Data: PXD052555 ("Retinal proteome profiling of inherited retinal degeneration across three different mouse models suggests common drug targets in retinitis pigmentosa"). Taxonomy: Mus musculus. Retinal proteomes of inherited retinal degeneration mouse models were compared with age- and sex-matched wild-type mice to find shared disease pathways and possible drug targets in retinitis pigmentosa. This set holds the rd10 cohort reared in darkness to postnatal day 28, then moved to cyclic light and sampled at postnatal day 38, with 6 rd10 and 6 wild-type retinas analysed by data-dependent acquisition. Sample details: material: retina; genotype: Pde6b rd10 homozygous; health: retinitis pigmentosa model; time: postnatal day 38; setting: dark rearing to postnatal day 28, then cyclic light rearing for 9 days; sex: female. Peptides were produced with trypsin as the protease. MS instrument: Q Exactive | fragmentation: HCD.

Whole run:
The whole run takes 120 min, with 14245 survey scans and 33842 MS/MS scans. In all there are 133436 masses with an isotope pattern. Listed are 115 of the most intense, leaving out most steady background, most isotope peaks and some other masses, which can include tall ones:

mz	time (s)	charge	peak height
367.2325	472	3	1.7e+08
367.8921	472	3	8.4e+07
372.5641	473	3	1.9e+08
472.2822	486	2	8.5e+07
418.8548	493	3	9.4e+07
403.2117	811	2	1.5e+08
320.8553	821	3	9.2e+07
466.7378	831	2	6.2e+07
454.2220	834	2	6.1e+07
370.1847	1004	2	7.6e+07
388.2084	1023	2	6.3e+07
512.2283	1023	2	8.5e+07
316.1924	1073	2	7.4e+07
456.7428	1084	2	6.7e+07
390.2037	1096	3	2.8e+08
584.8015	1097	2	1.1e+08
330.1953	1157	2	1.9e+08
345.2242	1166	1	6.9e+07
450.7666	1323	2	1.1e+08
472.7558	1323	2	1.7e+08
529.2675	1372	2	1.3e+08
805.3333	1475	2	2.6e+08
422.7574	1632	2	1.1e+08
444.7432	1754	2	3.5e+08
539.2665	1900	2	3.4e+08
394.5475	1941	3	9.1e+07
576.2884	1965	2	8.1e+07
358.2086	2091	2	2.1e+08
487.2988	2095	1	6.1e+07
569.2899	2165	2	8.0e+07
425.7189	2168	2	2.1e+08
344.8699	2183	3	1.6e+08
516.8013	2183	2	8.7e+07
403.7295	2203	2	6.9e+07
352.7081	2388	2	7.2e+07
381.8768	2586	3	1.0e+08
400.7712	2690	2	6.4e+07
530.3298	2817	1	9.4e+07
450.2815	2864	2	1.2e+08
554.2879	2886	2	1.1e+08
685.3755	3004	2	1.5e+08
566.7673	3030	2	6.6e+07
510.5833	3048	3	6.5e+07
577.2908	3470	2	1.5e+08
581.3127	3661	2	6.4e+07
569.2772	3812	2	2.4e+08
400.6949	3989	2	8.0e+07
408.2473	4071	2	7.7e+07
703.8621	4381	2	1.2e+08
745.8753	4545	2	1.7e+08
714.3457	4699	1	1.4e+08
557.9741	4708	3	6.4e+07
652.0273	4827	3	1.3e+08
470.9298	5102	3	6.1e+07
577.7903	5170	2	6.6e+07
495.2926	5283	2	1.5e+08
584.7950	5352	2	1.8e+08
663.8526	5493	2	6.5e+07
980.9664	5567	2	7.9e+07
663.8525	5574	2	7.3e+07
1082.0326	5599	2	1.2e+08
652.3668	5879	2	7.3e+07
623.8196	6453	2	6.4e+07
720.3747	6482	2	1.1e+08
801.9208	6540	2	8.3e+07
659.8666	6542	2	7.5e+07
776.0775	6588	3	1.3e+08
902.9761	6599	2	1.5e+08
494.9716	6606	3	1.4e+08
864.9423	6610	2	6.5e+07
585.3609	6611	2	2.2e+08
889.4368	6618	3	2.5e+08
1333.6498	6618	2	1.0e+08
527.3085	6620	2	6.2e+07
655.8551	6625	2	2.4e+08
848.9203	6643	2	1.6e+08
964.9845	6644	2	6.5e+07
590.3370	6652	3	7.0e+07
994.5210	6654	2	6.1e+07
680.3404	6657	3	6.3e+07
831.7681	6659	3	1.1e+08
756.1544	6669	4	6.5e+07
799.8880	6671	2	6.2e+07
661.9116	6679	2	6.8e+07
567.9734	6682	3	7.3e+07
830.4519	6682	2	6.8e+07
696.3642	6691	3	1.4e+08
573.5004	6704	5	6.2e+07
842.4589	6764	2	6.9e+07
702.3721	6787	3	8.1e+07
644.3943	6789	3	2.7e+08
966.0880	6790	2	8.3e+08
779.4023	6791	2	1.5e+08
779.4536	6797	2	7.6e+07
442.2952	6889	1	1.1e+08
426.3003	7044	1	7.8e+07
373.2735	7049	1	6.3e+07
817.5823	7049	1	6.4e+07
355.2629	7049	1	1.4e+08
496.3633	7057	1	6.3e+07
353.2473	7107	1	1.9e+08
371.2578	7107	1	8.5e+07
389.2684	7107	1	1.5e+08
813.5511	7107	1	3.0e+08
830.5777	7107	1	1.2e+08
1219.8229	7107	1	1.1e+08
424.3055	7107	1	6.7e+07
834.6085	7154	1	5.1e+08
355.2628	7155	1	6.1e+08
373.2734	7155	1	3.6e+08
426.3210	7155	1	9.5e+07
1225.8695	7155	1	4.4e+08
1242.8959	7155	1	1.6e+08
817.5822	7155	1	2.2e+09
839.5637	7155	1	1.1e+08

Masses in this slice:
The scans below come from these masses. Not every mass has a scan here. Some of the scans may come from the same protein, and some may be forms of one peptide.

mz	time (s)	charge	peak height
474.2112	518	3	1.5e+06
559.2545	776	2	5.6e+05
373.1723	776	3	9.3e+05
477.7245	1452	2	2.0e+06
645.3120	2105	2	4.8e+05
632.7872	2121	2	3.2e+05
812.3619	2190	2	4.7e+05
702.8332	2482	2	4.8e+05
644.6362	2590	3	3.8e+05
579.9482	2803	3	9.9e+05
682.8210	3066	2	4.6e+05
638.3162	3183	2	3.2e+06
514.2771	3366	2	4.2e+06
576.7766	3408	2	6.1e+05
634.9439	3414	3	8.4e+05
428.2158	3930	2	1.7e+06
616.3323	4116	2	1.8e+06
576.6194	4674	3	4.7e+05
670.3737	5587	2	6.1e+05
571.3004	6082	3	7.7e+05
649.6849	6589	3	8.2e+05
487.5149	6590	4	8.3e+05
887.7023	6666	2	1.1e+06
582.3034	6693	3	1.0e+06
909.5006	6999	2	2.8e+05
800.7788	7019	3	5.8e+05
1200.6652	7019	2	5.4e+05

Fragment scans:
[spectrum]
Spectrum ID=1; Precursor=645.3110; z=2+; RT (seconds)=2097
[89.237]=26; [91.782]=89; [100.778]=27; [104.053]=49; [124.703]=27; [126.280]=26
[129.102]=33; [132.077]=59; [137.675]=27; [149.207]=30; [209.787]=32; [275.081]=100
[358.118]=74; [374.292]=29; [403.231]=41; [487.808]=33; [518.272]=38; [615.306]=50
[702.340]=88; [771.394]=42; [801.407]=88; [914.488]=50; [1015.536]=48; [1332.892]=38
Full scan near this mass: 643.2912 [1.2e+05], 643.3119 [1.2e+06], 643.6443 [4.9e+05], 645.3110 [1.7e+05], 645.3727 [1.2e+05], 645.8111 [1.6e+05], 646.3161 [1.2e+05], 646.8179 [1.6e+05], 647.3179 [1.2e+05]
Fragment assignments: y1-H2O 129.102; b2 275.081; b3-H2O 358.118; y5 403.231; y7 615.306; y8 702.340; y9 801.407; y10 914.488; y11 1015.536
Assignment: NC[+57.0215]TIVSPDAGGAK
Certainty: very strong

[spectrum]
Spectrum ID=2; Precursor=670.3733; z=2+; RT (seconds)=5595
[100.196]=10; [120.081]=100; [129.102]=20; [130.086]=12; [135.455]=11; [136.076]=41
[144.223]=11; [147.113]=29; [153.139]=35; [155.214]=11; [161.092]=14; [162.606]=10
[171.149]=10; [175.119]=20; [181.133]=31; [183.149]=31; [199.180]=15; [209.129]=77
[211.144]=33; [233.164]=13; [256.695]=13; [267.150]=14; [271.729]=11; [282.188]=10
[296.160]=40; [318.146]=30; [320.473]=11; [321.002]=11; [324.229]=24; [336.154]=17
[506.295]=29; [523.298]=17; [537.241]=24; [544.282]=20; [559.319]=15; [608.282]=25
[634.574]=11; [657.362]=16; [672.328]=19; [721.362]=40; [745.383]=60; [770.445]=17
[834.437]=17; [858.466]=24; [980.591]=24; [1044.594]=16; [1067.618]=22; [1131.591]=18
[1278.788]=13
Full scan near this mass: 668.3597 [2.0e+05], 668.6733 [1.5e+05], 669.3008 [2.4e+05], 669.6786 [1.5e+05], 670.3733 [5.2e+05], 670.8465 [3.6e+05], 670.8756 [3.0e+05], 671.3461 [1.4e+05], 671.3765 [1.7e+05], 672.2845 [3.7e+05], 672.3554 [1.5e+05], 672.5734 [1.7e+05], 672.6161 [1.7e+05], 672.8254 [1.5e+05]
Fragment assignments: immonium Y 136.076; y1 175.119; b4 506.295; y6 721.362; y7 834.437
Assignment: KTLYLQMSSLR
Certainty: strong

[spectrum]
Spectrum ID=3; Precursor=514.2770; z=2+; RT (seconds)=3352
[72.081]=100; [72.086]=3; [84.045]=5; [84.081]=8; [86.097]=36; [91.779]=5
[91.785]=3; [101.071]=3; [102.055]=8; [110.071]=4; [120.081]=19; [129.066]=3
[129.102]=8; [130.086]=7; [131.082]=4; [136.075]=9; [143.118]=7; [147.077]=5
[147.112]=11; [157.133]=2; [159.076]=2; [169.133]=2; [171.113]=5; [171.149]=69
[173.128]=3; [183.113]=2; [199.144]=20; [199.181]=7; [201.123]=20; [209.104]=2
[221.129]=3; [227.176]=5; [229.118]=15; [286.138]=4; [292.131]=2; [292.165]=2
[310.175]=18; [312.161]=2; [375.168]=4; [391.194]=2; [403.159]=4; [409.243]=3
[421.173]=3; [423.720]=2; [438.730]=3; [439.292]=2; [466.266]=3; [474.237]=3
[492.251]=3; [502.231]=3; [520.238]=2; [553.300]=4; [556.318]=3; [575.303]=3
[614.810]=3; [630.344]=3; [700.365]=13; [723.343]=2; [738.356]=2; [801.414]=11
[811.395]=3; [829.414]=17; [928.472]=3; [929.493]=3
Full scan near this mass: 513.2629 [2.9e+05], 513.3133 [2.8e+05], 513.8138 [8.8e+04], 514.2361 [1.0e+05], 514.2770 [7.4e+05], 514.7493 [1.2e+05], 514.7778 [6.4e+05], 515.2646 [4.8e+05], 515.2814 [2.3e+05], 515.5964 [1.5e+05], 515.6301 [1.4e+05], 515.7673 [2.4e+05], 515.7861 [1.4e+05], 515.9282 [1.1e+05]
Fragment assignments: immonium V 72.081; immonium E-H2O 84.045; immonium K-NH3 84.081; immonium E 102.055; immonium F 120.081; y1-H2O 129.102; y1-NH3 130.086; immonium Y 136.075; y1 147.112; a2 171.149; b2 199.144; internal-VE-CO 201.123; internal-VE 229.118; internal-VEG 286.138; internal-GSF 292.131; y2-H2O 292.165; y2 310.175; internal-GSFV 391.194; y3 409.243; internal-EGSF 421.173; y6 700.365; y7-H2O 811.395; y7 829.414; y8 928.472
Assignment: VVEGSFVYK
Certainty: very strong

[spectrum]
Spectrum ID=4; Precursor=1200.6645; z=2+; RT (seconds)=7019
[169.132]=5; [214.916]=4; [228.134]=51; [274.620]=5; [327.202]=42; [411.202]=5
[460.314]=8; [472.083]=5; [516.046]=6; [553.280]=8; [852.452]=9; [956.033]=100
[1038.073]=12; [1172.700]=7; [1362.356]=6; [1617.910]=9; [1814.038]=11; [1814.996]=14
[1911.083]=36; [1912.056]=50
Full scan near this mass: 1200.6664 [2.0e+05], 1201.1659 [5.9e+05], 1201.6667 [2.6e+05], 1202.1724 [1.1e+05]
Fragment assignments: b2 228.134; b3 327.202; y4 460.314; internal-PPVGAM 553.280; y18++ 956.033; y10 1172.700; y15 1617.910; y17 1814.038; y18 1911.083
Assignment: VQVYPPVGAMSVLTQLQESLLK
Certainty: strong

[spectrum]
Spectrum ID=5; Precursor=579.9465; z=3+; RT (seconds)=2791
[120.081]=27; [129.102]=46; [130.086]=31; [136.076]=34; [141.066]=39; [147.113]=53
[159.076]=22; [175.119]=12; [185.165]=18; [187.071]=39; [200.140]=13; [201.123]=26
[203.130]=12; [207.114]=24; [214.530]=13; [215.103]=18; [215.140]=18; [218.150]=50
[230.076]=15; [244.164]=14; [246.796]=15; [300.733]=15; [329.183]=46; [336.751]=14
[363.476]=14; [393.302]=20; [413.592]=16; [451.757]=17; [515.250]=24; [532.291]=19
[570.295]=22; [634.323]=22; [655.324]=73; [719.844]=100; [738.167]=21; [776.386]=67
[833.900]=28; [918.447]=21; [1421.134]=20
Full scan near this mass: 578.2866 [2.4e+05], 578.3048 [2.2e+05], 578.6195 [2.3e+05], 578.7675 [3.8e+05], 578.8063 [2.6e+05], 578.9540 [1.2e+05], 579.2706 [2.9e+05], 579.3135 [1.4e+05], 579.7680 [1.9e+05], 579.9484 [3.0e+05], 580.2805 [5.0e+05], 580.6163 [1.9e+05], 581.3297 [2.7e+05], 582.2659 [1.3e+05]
Fragment assignments: y1-H2O 129.102; y1-NH3 130.086; immonium Y 136.076; y1 147.113; a2 159.076; b2 187.071; y2-H2O 200.140; y2-NH3 201.123; internal-DV 215.103; y2 218.150; y3-H2O 329.183; y11++ 655.324; y12++ 719.844; y13++ 776.386; y14++ 833.900
Assignment: ADLEAQRDVTYEEAK
Certainty: strong

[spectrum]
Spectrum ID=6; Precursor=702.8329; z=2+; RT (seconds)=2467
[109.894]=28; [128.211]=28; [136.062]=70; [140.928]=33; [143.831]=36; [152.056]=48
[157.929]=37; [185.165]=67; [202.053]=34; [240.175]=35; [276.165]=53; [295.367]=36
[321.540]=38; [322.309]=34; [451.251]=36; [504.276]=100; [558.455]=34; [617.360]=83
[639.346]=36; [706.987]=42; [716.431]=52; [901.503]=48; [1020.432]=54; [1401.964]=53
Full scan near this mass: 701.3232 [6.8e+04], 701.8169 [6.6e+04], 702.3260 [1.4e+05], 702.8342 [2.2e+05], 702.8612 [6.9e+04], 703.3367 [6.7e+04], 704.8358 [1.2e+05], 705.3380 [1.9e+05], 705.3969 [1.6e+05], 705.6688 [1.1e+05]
Fragment assignments: y2 276.165; y8++ 451.251; y4 504.276; y5 617.360; y6 716.431; y8 901.503
Assignment: ESGDDGQVIVETR
Certainty: strong

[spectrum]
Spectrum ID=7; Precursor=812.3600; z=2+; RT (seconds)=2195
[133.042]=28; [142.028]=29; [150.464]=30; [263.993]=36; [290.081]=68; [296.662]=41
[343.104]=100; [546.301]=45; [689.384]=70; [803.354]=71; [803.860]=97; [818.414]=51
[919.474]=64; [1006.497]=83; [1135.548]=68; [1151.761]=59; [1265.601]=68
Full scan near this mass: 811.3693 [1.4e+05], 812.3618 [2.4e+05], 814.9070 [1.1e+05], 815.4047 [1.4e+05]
Fragment assignments: immonium C(cam) 133.042; internal-C[+57.0215]E 290.081; b3-NH3 343.104; y6 689.384; parent-H2O++ 803.354; parent-H2O++ M+1 803.860; y8 919.474; y9 1006.497; y10 1135.548
Assignment: QAC[+57.0215]EESTEAQETLK
Certainty: strong

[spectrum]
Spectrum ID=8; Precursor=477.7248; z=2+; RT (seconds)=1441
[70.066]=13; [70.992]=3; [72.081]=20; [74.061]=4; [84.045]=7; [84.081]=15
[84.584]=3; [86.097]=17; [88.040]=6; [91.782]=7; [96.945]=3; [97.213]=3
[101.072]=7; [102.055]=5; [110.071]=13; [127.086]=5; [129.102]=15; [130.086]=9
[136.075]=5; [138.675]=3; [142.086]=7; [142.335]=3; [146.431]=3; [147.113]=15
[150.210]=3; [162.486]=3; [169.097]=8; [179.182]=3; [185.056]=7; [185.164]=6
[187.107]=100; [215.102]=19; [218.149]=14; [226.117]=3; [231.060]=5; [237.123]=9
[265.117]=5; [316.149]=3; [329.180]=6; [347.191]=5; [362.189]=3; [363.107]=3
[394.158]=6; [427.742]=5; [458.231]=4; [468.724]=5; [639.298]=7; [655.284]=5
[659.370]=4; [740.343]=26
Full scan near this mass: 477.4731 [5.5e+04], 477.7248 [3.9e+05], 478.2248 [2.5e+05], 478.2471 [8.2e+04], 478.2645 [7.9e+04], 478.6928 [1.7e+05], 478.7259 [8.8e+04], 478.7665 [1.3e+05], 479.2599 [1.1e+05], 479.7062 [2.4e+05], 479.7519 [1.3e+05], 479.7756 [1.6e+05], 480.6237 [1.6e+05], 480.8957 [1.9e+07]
Fragment assignments: immonium V 72.081; immonium T 74.061; immonium E-H2O 84.045; immonium K-NH3 84.081; a1 88.040; immonium E 102.055; y1-H2O 129.102; y1-NH3 130.086; immonium Y 136.075; y1 147.113; a2 187.107; b2 215.102; y2 218.149; internal-TY-CO 237.123; internal-TY 265.117; b3 316.149; y3-H2O 329.180; y3 347.191; internal-TYE 394.158; y5 639.298; y6 740.343
Assignment: DVTYEEAK
Certainty: very strong

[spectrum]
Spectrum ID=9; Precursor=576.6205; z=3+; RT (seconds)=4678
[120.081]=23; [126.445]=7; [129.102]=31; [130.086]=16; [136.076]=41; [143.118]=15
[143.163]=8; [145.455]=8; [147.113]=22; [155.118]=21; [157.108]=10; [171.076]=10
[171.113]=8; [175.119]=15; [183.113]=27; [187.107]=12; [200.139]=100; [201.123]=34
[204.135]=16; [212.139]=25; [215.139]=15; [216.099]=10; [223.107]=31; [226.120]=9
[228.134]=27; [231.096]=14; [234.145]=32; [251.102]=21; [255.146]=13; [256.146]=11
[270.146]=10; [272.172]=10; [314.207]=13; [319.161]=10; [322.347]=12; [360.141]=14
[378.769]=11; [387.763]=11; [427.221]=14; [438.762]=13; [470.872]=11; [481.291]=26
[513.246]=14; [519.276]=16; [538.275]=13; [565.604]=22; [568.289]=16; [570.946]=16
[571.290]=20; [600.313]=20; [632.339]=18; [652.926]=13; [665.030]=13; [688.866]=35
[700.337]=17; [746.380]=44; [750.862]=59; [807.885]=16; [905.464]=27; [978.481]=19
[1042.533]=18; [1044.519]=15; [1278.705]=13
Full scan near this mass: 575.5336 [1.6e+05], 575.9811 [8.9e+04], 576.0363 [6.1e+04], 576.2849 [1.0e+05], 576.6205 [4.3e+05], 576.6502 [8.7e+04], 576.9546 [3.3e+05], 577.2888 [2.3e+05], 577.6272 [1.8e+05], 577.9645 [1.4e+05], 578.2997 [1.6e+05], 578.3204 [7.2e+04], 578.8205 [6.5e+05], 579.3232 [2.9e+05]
Fragment assignments: y1-H2O 129.102; y1-NH3 130.086; y1 147.113; a2 200.139; b2 228.134; y2 234.145; internal-TEE 360.141; y9-NH3++ 513.246; parent-NH3+++ 570.946; y10++ 571.290; y12++ 700.337; y13++ 750.862; y8 905.464
Assignment: NLTEEVHSLNEEVSK
Certainty: very strong

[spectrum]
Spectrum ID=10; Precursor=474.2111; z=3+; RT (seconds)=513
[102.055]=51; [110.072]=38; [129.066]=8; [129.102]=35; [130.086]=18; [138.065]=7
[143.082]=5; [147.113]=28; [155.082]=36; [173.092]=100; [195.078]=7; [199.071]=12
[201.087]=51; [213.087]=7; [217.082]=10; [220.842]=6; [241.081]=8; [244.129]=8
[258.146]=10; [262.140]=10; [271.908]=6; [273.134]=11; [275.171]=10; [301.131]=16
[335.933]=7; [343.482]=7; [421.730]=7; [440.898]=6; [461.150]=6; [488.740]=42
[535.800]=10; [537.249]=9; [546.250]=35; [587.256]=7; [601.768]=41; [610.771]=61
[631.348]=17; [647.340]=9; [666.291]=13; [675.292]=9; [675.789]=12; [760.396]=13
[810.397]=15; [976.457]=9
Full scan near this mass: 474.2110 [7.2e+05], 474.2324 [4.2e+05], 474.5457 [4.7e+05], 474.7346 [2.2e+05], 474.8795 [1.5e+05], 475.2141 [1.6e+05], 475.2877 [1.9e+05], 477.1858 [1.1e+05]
Fragment assignments: immonium E 102.055; y1-H2O 129.102; y1-NH3 130.086; y1 147.113; a2 173.092; internal-SE-H2O 199.071; b2 201.087; internal-SE 217.082; y2-NH3 258.146; y2 275.171; internal-EEDS 461.150; y8++ 488.740; y9-H2O++ 537.249; y9++ 546.250; y10-H2O++ 601.768; y10++ 610.771; y5 631.348; y11-H2O++ 666.291; y11++ 675.292; y11++ M+1 675.789; y6 760.396; y8 976.457
Assignment: AEEDSEEAREQK
Certainty: very strong

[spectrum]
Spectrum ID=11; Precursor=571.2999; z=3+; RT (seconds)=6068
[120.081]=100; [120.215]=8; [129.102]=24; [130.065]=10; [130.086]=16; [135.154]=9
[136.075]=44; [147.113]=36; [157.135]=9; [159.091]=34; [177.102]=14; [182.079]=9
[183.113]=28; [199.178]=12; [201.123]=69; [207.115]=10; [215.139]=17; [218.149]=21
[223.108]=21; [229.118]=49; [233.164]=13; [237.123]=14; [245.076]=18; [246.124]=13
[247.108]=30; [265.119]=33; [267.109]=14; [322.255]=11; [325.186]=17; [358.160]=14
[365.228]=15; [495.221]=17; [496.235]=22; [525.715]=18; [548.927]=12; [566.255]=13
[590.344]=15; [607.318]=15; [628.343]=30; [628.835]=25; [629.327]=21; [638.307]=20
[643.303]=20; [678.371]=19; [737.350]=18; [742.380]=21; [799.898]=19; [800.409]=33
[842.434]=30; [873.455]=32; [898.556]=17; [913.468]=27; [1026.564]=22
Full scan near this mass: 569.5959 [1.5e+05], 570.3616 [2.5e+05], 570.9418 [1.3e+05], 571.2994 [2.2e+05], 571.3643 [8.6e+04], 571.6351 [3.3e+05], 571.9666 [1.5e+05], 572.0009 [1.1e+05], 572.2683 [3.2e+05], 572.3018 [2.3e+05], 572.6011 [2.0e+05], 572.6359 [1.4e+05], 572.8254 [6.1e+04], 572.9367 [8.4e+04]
Fragment assignments: y1-H2O 129.102; y1-NH3 130.086; y1 147.113; a2 201.123; b2 229.118; b3 358.160; y5 590.344; y11++ 628.343; y13++ 742.380; y14++ 799.898; y7 842.434; y8 913.468; y9 1026.564
Assignment: LDEVTQLAHDLTTQK
Certainty: very strong

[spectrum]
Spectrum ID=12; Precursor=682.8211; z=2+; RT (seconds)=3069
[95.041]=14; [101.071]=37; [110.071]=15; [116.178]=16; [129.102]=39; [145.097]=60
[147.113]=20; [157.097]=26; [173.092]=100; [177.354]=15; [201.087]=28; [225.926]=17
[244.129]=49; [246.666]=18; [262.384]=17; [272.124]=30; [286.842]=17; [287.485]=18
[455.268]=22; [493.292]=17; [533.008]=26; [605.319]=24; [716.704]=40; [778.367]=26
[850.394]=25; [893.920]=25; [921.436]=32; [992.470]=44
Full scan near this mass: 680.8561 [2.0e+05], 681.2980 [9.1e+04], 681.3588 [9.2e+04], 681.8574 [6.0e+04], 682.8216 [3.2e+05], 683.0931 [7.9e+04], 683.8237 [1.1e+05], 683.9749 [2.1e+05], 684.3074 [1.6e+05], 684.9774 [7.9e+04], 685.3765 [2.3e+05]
Fragment assignments: y1-H2O 129.102; a2 145.097; y1 147.113; b2 173.092; internal-AE 201.087; b3 244.129; internal-AAE 272.124; y5 605.319; y7 850.394; y8 921.436; y9 992.470
Assignment: TAAEAANMSEELK
Certainty: very strong

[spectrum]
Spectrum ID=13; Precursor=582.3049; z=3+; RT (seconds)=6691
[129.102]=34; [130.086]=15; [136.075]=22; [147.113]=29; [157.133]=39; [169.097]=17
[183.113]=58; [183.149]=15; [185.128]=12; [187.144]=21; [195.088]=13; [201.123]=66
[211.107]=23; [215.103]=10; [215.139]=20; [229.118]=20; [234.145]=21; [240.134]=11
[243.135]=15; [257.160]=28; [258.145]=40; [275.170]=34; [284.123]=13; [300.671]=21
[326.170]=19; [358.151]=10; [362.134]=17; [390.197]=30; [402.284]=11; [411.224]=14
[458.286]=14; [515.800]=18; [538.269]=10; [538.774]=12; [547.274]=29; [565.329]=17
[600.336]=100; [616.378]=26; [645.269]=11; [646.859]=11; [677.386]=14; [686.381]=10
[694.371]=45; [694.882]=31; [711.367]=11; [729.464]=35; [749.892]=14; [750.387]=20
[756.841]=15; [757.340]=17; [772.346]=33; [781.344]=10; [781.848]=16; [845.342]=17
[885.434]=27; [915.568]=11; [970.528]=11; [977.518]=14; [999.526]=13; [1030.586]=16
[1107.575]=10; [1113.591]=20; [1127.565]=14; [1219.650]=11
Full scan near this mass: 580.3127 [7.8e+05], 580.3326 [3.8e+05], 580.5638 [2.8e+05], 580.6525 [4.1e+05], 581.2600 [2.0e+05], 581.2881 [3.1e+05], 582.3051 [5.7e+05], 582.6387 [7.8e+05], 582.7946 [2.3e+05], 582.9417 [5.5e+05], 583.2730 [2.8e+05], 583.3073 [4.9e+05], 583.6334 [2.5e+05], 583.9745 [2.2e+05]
Fragment assignments: y1-H2O 129.102; y1-NH3 130.086; y1 147.113; a2 201.123; b2-H2O 211.107; b2 229.118; y2-H2O 257.160; y2-NH3 258.145; y2 275.170; y5++ 300.671; internal-VEP 326.170; y3 390.197; internal-EPAL 411.224; y5 600.336; y12++ 694.371; y13-H2O++ 749.892; y13-NH3++ 750.387; y8 977.518; b10-H2O 1127.565; y10 1219.650
Assignment: EVEPALELLEPIDQK plus a sodium ion in place of a proton (+21.982 Da), site not determined
Certainty: strong

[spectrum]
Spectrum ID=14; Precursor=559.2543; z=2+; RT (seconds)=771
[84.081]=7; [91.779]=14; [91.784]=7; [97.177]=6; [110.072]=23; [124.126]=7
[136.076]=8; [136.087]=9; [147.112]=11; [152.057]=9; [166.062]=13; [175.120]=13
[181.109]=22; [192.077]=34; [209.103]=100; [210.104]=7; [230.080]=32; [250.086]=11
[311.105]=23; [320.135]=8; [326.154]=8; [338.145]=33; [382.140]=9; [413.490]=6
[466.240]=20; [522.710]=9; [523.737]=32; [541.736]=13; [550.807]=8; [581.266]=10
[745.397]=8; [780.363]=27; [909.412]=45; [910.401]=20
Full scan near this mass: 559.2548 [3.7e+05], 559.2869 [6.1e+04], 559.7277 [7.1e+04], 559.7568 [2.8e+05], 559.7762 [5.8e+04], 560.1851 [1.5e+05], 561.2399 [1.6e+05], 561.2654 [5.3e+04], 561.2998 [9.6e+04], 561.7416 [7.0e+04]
Fragment assignments: immonium H 110.072; immonium Y 136.076; y1 175.120; a2 181.109; b2 209.103; b2 M+1 210.104; b3-H2O 320.135; b3 338.145; y4 466.240; y9++ 523.737; y5 581.266; y7 780.363; y8 909.412
Assignment: AHEAQDAGYR
Certainty: very strong

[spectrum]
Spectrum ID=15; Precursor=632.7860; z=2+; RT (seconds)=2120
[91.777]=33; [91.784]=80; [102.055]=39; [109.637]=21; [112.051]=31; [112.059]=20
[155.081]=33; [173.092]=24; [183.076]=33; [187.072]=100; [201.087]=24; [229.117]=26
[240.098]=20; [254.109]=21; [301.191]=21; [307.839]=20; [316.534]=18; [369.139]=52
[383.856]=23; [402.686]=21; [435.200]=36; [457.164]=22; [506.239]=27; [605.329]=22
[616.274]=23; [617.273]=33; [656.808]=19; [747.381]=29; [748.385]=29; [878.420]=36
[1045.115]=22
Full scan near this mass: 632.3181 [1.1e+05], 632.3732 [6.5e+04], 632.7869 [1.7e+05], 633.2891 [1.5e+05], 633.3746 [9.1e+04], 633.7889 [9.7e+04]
Fragment assignments: a1 102.055; a2 173.092; b2-H2O 183.076; b2 201.087; b3-H2O 240.098; b4-H2O 369.139; y3 435.200; y4 506.239; y5-NH3 617.273; y6 747.381; y7 878.420
Assignment: EAGEMLQAC[+57.0215]QK
Certainty: very strong

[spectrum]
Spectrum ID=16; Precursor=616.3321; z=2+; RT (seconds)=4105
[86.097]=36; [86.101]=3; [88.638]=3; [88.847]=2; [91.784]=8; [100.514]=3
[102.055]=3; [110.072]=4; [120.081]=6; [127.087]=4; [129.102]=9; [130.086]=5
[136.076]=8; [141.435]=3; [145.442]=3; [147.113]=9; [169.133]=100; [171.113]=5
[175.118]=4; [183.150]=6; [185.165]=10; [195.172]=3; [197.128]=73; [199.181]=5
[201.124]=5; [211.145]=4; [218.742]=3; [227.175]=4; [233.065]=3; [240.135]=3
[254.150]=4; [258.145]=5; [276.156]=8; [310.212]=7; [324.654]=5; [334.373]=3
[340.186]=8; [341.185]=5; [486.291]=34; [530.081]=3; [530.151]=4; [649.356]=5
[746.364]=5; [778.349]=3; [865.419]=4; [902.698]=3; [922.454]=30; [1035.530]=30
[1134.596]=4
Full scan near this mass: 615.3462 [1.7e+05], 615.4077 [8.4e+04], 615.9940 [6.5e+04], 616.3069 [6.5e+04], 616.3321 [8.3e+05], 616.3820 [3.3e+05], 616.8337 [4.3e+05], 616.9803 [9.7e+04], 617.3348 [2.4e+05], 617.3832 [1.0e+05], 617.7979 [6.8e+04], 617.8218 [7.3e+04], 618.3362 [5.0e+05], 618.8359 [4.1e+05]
Fragment assignments: immonium L/I 86.097; immonium E 102.055; y1-H2O 129.102; y1-NH3 130.086; immonium Y 136.076; y1 147.113; a2 169.133; internal-IG 171.113; internal-PL-CO 183.150; b2 197.128; internal-PL 211.145; y2-H2O 258.145; y2 276.156; b3 310.212; internal-PLE 340.186; y4 486.291; y5 649.356; b7 746.364; y7 865.419; y8 922.454; y9 1035.530; y10 1134.596
Assignment: PVIGSEYPLEK
Certainty: very strong

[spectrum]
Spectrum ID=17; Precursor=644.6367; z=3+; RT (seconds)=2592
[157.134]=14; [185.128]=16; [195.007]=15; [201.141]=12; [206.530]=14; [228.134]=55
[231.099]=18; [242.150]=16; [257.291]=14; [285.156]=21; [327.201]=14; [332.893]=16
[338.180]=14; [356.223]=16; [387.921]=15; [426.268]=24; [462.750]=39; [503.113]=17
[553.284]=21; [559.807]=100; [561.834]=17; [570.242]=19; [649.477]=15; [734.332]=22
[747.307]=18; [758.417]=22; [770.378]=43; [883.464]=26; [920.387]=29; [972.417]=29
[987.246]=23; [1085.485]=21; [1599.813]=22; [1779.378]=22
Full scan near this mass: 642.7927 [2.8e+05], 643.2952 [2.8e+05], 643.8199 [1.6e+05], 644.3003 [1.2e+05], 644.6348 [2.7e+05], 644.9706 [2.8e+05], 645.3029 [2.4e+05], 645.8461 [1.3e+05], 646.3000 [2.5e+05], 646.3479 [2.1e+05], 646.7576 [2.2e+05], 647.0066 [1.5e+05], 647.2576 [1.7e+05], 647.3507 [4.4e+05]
Fragment assignments: b2 228.134; y7 734.332; b6 770.378; b7 883.464; y9 920.387
Assignment: NLREEQLEADGTENADK
Certainty: strong

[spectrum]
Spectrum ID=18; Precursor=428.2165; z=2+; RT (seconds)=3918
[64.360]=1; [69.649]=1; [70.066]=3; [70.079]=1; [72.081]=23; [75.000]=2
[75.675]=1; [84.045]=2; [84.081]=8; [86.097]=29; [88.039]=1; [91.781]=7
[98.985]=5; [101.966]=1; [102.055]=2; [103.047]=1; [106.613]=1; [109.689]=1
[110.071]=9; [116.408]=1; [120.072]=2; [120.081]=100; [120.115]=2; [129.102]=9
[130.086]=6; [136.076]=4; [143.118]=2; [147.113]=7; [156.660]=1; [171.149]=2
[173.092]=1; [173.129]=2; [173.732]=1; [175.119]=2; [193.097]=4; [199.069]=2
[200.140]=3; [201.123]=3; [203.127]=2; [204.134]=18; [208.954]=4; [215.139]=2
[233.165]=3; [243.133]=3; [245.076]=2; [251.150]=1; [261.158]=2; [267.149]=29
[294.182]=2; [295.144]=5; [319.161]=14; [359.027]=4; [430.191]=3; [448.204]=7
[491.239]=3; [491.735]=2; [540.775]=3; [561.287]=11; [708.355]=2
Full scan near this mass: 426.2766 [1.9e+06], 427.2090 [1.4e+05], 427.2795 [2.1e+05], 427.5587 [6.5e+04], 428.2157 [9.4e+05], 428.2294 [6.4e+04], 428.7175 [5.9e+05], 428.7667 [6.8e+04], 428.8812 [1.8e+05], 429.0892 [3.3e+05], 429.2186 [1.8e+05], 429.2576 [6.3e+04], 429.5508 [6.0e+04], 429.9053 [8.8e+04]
Fragment assignments: immonium E-H2O 84.045; immonium K-NH3 84.081; immonium L/I 86.097; immonium E 102.055; immonium F 120.081; y1-H2O 129.102; y1-NH3 130.086; y1 147.113; y2 204.134; internal-LE-CO 215.139; internal-FL-CO 233.165; internal-LE 243.133; internal-EN[+0.9840] 245.076; internal-FL 261.158; a2 267.149; b2 295.144; y3 319.161; y4-H2O 430.191; y4 448.204; y5 561.287; y6 708.355
Assignment: FFLEN[+0.9840]GK
Certainty: very strong

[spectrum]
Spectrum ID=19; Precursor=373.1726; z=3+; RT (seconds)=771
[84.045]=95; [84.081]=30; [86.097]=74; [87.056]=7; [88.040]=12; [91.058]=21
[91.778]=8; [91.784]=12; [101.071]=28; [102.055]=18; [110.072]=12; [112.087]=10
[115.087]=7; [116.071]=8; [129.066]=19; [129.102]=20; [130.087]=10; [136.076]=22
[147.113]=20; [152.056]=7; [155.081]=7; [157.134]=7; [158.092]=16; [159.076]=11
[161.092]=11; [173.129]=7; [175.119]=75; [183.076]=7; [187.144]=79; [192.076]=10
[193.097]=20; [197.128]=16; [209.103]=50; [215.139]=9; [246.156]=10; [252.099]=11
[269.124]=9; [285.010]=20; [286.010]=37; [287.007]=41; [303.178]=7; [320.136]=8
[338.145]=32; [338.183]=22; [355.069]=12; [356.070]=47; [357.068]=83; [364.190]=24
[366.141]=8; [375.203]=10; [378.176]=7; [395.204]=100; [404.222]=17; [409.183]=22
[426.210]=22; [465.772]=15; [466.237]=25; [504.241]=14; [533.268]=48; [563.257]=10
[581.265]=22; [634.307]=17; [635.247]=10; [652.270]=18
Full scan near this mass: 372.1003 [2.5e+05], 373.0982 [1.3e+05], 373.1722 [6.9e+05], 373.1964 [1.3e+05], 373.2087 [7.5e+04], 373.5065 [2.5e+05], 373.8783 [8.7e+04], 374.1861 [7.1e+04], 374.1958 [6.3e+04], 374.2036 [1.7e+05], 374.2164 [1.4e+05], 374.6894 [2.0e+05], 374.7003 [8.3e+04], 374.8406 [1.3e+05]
Same neutral mass as scan 14, at another charge and at about the same time. The peaks in common include that scan's b2, b3, y1, y4 and y5.
Fragment assignments: immonium E-H2O 84.045; immonium D 88.040; immonium Q 101.071; immonium E 102.055; immonium H 110.072; immonium R-NH3 112.087; immonium Y 136.076; y1-NH3 158.092; y1 175.119; b2 209.103; b5++ 269.124; b3-H2O 320.136; b3 338.145; y2 338.183; y3-NH3 378.176; y3 395.204; b4 409.183; y4 466.237; y5-H2O 563.257; y5 581.265; b6-NH3 635.247; b6 652.270
Assignment: AHEAQDAGYR
Certainty: very strong

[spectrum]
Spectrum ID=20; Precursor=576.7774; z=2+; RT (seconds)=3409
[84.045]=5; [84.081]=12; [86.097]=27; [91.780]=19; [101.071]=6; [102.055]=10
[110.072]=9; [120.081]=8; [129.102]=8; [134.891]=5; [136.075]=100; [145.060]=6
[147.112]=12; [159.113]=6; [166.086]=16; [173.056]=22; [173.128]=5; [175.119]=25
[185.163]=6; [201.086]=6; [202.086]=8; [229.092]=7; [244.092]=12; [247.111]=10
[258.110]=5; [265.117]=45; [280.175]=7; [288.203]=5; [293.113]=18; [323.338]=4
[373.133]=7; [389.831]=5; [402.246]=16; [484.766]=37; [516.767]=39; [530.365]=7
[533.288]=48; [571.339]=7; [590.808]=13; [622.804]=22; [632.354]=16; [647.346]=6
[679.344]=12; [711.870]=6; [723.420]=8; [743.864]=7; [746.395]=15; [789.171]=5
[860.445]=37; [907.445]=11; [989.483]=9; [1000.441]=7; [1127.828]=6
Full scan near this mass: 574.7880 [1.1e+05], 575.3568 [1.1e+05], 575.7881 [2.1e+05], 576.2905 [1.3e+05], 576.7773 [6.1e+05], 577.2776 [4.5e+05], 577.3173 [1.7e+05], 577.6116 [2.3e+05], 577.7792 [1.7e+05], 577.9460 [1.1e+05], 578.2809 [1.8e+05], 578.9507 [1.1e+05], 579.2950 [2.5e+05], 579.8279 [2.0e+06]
Fragment assignments: immonium E-H2O 84.045; immonium L/I 86.097; immonium E 102.055; immonium Y 136.075; y1 175.119; internal-NN 229.092; internal-EN 244.092; a2 265.117; y2 288.203; b2 293.113; y3 402.246; y4 533.288; y5 632.354; y6 746.395; y7 860.445; y8 989.483
Assignment: YENNVMNIR
Certainty: very strong

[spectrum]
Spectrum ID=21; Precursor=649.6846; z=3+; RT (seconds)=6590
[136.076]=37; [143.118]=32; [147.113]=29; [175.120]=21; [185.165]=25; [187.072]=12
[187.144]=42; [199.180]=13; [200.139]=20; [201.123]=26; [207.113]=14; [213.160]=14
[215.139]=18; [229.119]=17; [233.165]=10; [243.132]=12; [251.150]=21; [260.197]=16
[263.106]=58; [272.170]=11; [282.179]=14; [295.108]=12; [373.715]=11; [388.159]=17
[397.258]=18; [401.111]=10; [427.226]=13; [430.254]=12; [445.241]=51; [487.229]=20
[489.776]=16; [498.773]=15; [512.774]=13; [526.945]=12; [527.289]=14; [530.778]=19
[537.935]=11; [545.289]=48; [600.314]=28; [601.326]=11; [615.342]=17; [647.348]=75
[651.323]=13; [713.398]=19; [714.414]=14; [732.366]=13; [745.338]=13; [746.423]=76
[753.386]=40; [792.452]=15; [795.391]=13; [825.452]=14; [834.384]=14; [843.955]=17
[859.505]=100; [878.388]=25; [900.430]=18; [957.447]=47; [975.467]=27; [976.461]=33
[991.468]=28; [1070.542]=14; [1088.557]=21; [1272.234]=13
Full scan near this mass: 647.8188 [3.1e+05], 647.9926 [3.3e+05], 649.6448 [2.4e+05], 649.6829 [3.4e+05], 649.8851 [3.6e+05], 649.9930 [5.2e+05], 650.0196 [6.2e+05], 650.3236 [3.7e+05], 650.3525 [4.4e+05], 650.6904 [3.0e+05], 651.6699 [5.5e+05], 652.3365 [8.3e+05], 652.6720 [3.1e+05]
Fragment assignments: immonium Y 136.076; y1 147.113; b2 187.072; y2 260.197; y6++ 373.715; internal-SYH 388.159; y3 397.258; y7++ 430.254; internal-VSYH 487.229; b11++ 601.326; y5 647.348; y6 746.423; b7-H2O 753.386; y7 859.505; b8-H2O 900.430; b9-H2O 957.447; b9 975.467; b10-H2O 1070.542; b10 1088.557
Assignment: EGIDRTVM[+15.9949]GILVSYHIK
Certainty: very strong

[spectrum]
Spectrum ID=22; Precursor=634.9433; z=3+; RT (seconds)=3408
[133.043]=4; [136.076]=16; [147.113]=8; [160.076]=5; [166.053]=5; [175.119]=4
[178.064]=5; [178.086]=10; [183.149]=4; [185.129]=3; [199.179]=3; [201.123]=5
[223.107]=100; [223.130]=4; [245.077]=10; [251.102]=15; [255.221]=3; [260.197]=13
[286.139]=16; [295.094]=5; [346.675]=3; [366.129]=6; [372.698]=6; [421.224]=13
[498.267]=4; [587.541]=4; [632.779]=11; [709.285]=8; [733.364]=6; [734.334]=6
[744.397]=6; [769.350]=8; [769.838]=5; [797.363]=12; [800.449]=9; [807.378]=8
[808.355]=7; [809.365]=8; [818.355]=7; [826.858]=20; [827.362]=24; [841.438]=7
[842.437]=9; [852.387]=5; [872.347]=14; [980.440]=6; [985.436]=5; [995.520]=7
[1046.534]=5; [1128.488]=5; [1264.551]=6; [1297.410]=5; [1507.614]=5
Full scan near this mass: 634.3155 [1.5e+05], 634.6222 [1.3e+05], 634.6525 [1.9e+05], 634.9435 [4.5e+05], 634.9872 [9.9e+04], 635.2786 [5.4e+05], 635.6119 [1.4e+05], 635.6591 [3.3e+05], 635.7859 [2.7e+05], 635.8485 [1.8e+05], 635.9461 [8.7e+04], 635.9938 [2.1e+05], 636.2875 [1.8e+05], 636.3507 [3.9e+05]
Fragment assignments: immonium C(cam) 133.043; immonium Y 136.076; y1 147.113; a2 223.107; b2 251.102; y2 260.197; b3 366.129; y10++ 632.779; y13++ 769.350; y14-NH3++ 818.355; y14++ 826.858; y14++ M+1 827.362; y8 980.440; y10 1264.551
Assignment: SYDATTHFETTC[+57.0215]NDIK
Certainty: moderate

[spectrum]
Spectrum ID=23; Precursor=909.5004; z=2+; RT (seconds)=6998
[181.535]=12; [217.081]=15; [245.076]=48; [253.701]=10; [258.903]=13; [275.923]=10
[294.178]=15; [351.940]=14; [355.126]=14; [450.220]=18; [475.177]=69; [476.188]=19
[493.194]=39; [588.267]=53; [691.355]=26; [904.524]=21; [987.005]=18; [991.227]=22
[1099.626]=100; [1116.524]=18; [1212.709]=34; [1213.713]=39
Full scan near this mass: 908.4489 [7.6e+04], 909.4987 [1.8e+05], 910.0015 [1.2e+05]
Fragment assignments: a2 217.081; b2 245.076; y4 450.220; b4-H2O 475.177; b4 493.194; b5-H2O 588.267; y7 691.355; y11 1099.626; y12 1212.709; y12 M+1 1213.713
Assignment: DEFTIIPVLVGALSESK
Certainty: strong

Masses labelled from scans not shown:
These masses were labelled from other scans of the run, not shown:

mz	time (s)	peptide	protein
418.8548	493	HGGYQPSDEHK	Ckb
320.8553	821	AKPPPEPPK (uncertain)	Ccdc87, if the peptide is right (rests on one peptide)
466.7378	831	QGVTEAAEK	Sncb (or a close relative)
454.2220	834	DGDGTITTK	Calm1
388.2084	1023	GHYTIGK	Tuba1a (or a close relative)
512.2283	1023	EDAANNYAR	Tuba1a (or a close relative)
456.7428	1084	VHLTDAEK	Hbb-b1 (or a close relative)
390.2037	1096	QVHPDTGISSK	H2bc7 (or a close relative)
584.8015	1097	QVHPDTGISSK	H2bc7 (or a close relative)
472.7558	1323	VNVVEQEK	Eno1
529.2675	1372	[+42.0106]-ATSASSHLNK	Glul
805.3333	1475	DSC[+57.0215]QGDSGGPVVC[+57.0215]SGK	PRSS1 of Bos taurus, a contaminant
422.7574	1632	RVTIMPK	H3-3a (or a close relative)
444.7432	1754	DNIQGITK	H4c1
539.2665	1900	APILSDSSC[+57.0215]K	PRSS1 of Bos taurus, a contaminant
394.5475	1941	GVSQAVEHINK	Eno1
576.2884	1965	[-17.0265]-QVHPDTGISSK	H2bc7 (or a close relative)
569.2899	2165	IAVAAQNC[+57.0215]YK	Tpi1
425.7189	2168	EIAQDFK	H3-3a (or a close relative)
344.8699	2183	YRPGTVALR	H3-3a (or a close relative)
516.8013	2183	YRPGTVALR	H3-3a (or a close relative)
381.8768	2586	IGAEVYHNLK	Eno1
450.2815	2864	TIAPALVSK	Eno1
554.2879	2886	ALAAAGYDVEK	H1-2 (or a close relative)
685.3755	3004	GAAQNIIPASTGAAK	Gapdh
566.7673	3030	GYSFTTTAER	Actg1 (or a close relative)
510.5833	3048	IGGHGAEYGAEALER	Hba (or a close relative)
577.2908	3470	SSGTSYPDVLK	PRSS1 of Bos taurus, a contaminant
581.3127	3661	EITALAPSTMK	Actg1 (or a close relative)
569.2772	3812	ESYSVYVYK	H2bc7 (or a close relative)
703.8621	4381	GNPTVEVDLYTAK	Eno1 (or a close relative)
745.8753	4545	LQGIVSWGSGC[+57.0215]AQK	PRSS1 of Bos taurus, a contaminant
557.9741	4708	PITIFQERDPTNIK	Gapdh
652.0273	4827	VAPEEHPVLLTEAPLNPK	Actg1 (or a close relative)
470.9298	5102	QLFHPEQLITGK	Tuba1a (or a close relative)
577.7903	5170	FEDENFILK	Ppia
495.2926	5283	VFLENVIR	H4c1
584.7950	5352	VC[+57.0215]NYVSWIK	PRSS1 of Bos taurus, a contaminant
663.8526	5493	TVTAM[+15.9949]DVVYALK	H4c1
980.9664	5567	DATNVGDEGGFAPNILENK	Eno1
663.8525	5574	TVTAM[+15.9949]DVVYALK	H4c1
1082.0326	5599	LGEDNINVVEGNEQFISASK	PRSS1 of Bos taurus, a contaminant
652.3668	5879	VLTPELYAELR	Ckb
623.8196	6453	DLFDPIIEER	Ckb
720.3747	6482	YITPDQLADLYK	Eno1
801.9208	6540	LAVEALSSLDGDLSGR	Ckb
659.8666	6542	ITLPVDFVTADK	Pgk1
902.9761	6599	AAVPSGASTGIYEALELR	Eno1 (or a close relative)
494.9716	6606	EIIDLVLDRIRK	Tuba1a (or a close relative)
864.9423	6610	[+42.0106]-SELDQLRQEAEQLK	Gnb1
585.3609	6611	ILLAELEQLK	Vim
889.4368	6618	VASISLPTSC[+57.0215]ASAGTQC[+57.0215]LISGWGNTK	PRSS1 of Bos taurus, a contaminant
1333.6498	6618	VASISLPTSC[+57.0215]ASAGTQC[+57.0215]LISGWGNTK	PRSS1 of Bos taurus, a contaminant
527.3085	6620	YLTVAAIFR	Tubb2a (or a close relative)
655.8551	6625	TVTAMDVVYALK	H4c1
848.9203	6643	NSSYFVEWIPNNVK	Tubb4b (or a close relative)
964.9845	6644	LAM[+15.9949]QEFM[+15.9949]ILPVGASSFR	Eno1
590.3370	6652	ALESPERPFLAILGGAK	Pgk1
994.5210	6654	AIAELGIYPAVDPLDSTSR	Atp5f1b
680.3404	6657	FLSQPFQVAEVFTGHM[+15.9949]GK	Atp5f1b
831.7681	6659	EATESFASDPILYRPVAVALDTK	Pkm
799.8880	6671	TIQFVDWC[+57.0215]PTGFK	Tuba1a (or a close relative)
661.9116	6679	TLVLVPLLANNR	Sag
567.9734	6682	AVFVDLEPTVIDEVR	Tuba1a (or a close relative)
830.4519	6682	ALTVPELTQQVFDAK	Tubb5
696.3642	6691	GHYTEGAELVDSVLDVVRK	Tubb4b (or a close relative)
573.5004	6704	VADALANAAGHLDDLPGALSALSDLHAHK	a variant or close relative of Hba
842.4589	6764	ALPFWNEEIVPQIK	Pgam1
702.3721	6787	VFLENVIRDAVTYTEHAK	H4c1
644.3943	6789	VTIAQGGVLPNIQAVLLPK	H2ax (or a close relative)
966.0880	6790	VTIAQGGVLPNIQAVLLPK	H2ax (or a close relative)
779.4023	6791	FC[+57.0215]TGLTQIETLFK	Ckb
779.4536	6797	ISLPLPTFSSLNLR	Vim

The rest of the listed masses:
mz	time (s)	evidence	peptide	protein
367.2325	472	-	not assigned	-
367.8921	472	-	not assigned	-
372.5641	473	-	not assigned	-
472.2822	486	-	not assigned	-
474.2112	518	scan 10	AEEDSEEAREQK	Cdc37
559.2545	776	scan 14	AHEAQDAGYR	Ppp3ca (or a close relative)
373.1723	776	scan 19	AHEAQDAGYR	Ppp3ca (or a close relative)
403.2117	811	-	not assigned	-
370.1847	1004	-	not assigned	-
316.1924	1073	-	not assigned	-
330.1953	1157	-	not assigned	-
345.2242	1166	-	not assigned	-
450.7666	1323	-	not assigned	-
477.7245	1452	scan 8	DVTYEEAK	Rab14
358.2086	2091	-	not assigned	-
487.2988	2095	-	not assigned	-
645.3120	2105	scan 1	NC[+57.0215]TIVSPDAGGAK	Prps1
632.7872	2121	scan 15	EAGEMLQAC[+57.0215]QK	Myh15
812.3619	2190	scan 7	QAC[+57.0215]EESTEAQETLK	Myh15
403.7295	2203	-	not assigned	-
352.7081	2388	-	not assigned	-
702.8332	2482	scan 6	ESGDDGQVIVETR	Myh15
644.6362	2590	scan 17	NLREEQLEADGTENADK	Myh15
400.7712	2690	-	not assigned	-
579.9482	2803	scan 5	ADLEAQRDVTYEEAK	Rab14
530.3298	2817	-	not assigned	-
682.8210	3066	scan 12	TAAEAANMSEELK	Myh15
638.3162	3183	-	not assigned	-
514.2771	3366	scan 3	VVEGSFVYK	Gdi1
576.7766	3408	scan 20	YENNVMNIR	Ppp3ca (or a close relative)
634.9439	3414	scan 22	SYDATTHFETTC[+57.0215]NDIK (uncertain)	Gdi1, if the peptide is right
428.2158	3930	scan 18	FFLEN[+0.9840]GK	Sv2a
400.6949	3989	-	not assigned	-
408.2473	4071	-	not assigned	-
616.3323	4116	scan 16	PVIGSEYPLEK	Cryz
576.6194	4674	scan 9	NLTEEVHSLNEEVSK	Myh15
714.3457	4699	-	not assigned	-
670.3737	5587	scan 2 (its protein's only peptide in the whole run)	KTLYLQMSSLR	Ighv5-2 (rests on one peptide)
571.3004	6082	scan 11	LDEVTQLAHDLTTQK	Myh15
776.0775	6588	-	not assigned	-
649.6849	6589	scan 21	EGIDRTVM[+15.9949]GILVSYHIK	Sag
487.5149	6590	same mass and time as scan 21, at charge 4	EGIDRTVM[+15.9949]GILVSYHIK	Sag
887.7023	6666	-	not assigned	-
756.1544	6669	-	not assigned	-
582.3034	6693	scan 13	EVEPALELLEPIDQK with a sodium ion in place of a proton (+21.982 Da) (unlocalised)	Gdi1
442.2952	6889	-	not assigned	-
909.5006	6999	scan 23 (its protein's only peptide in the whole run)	DEFTIIPVLVGALSESK	Memo1 (rests on one peptide)
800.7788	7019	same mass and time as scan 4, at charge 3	VQVYPPVGAMSVLTQLQESLLK	Sag
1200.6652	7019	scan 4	VQVYPPVGAMSVLTQLQESLLK	Sag
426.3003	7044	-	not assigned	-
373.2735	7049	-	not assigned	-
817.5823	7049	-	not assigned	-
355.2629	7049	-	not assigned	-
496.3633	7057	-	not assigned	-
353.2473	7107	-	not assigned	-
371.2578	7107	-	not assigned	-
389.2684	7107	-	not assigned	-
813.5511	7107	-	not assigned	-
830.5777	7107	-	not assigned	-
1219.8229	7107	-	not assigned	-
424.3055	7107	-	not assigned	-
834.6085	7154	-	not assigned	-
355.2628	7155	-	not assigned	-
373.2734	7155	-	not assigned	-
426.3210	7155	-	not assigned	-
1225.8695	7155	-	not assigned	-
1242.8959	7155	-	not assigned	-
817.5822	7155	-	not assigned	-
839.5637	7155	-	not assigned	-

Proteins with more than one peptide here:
- Scans 3 and 13: 2 peptides of Rab GDP dissociation inhibitor alpha (Gdi1, P50396). These scans cover residues 104-112 and 365-379 of its 447 residues. Scan 22 may belong here too.
- Scans 4 and 21: 2 peptides of S-arrestin (Sag, P20443). These scans cover residues 89-110 and 315-331 of its 403 residues.
- Scans 5 and 8: 2 peptides of Ras-related protein Rab-14 (Rab14, Q91V41). These scans cover residues 126-140 of its 215 residues.
- Scans 6, 7, 9, 11, 12, 15 and 17: 7 peptides of Myosin, heavy chain 15 (Myh15, E9Q264). These scans cover residues 49-61, 358-374, 968-982, 1254-1268, 1477-1490, 1731-1741 and 1749-1761 of its 1925 residues.
- Scans 14, 19 and 20: 2 peptides of Protein phosphatase 3 catalytic subunit alpha (Ppp3ca, P63328). These scans cover residues 280-289 and 324-332 of its 521 residues. Each could also come from a close relative.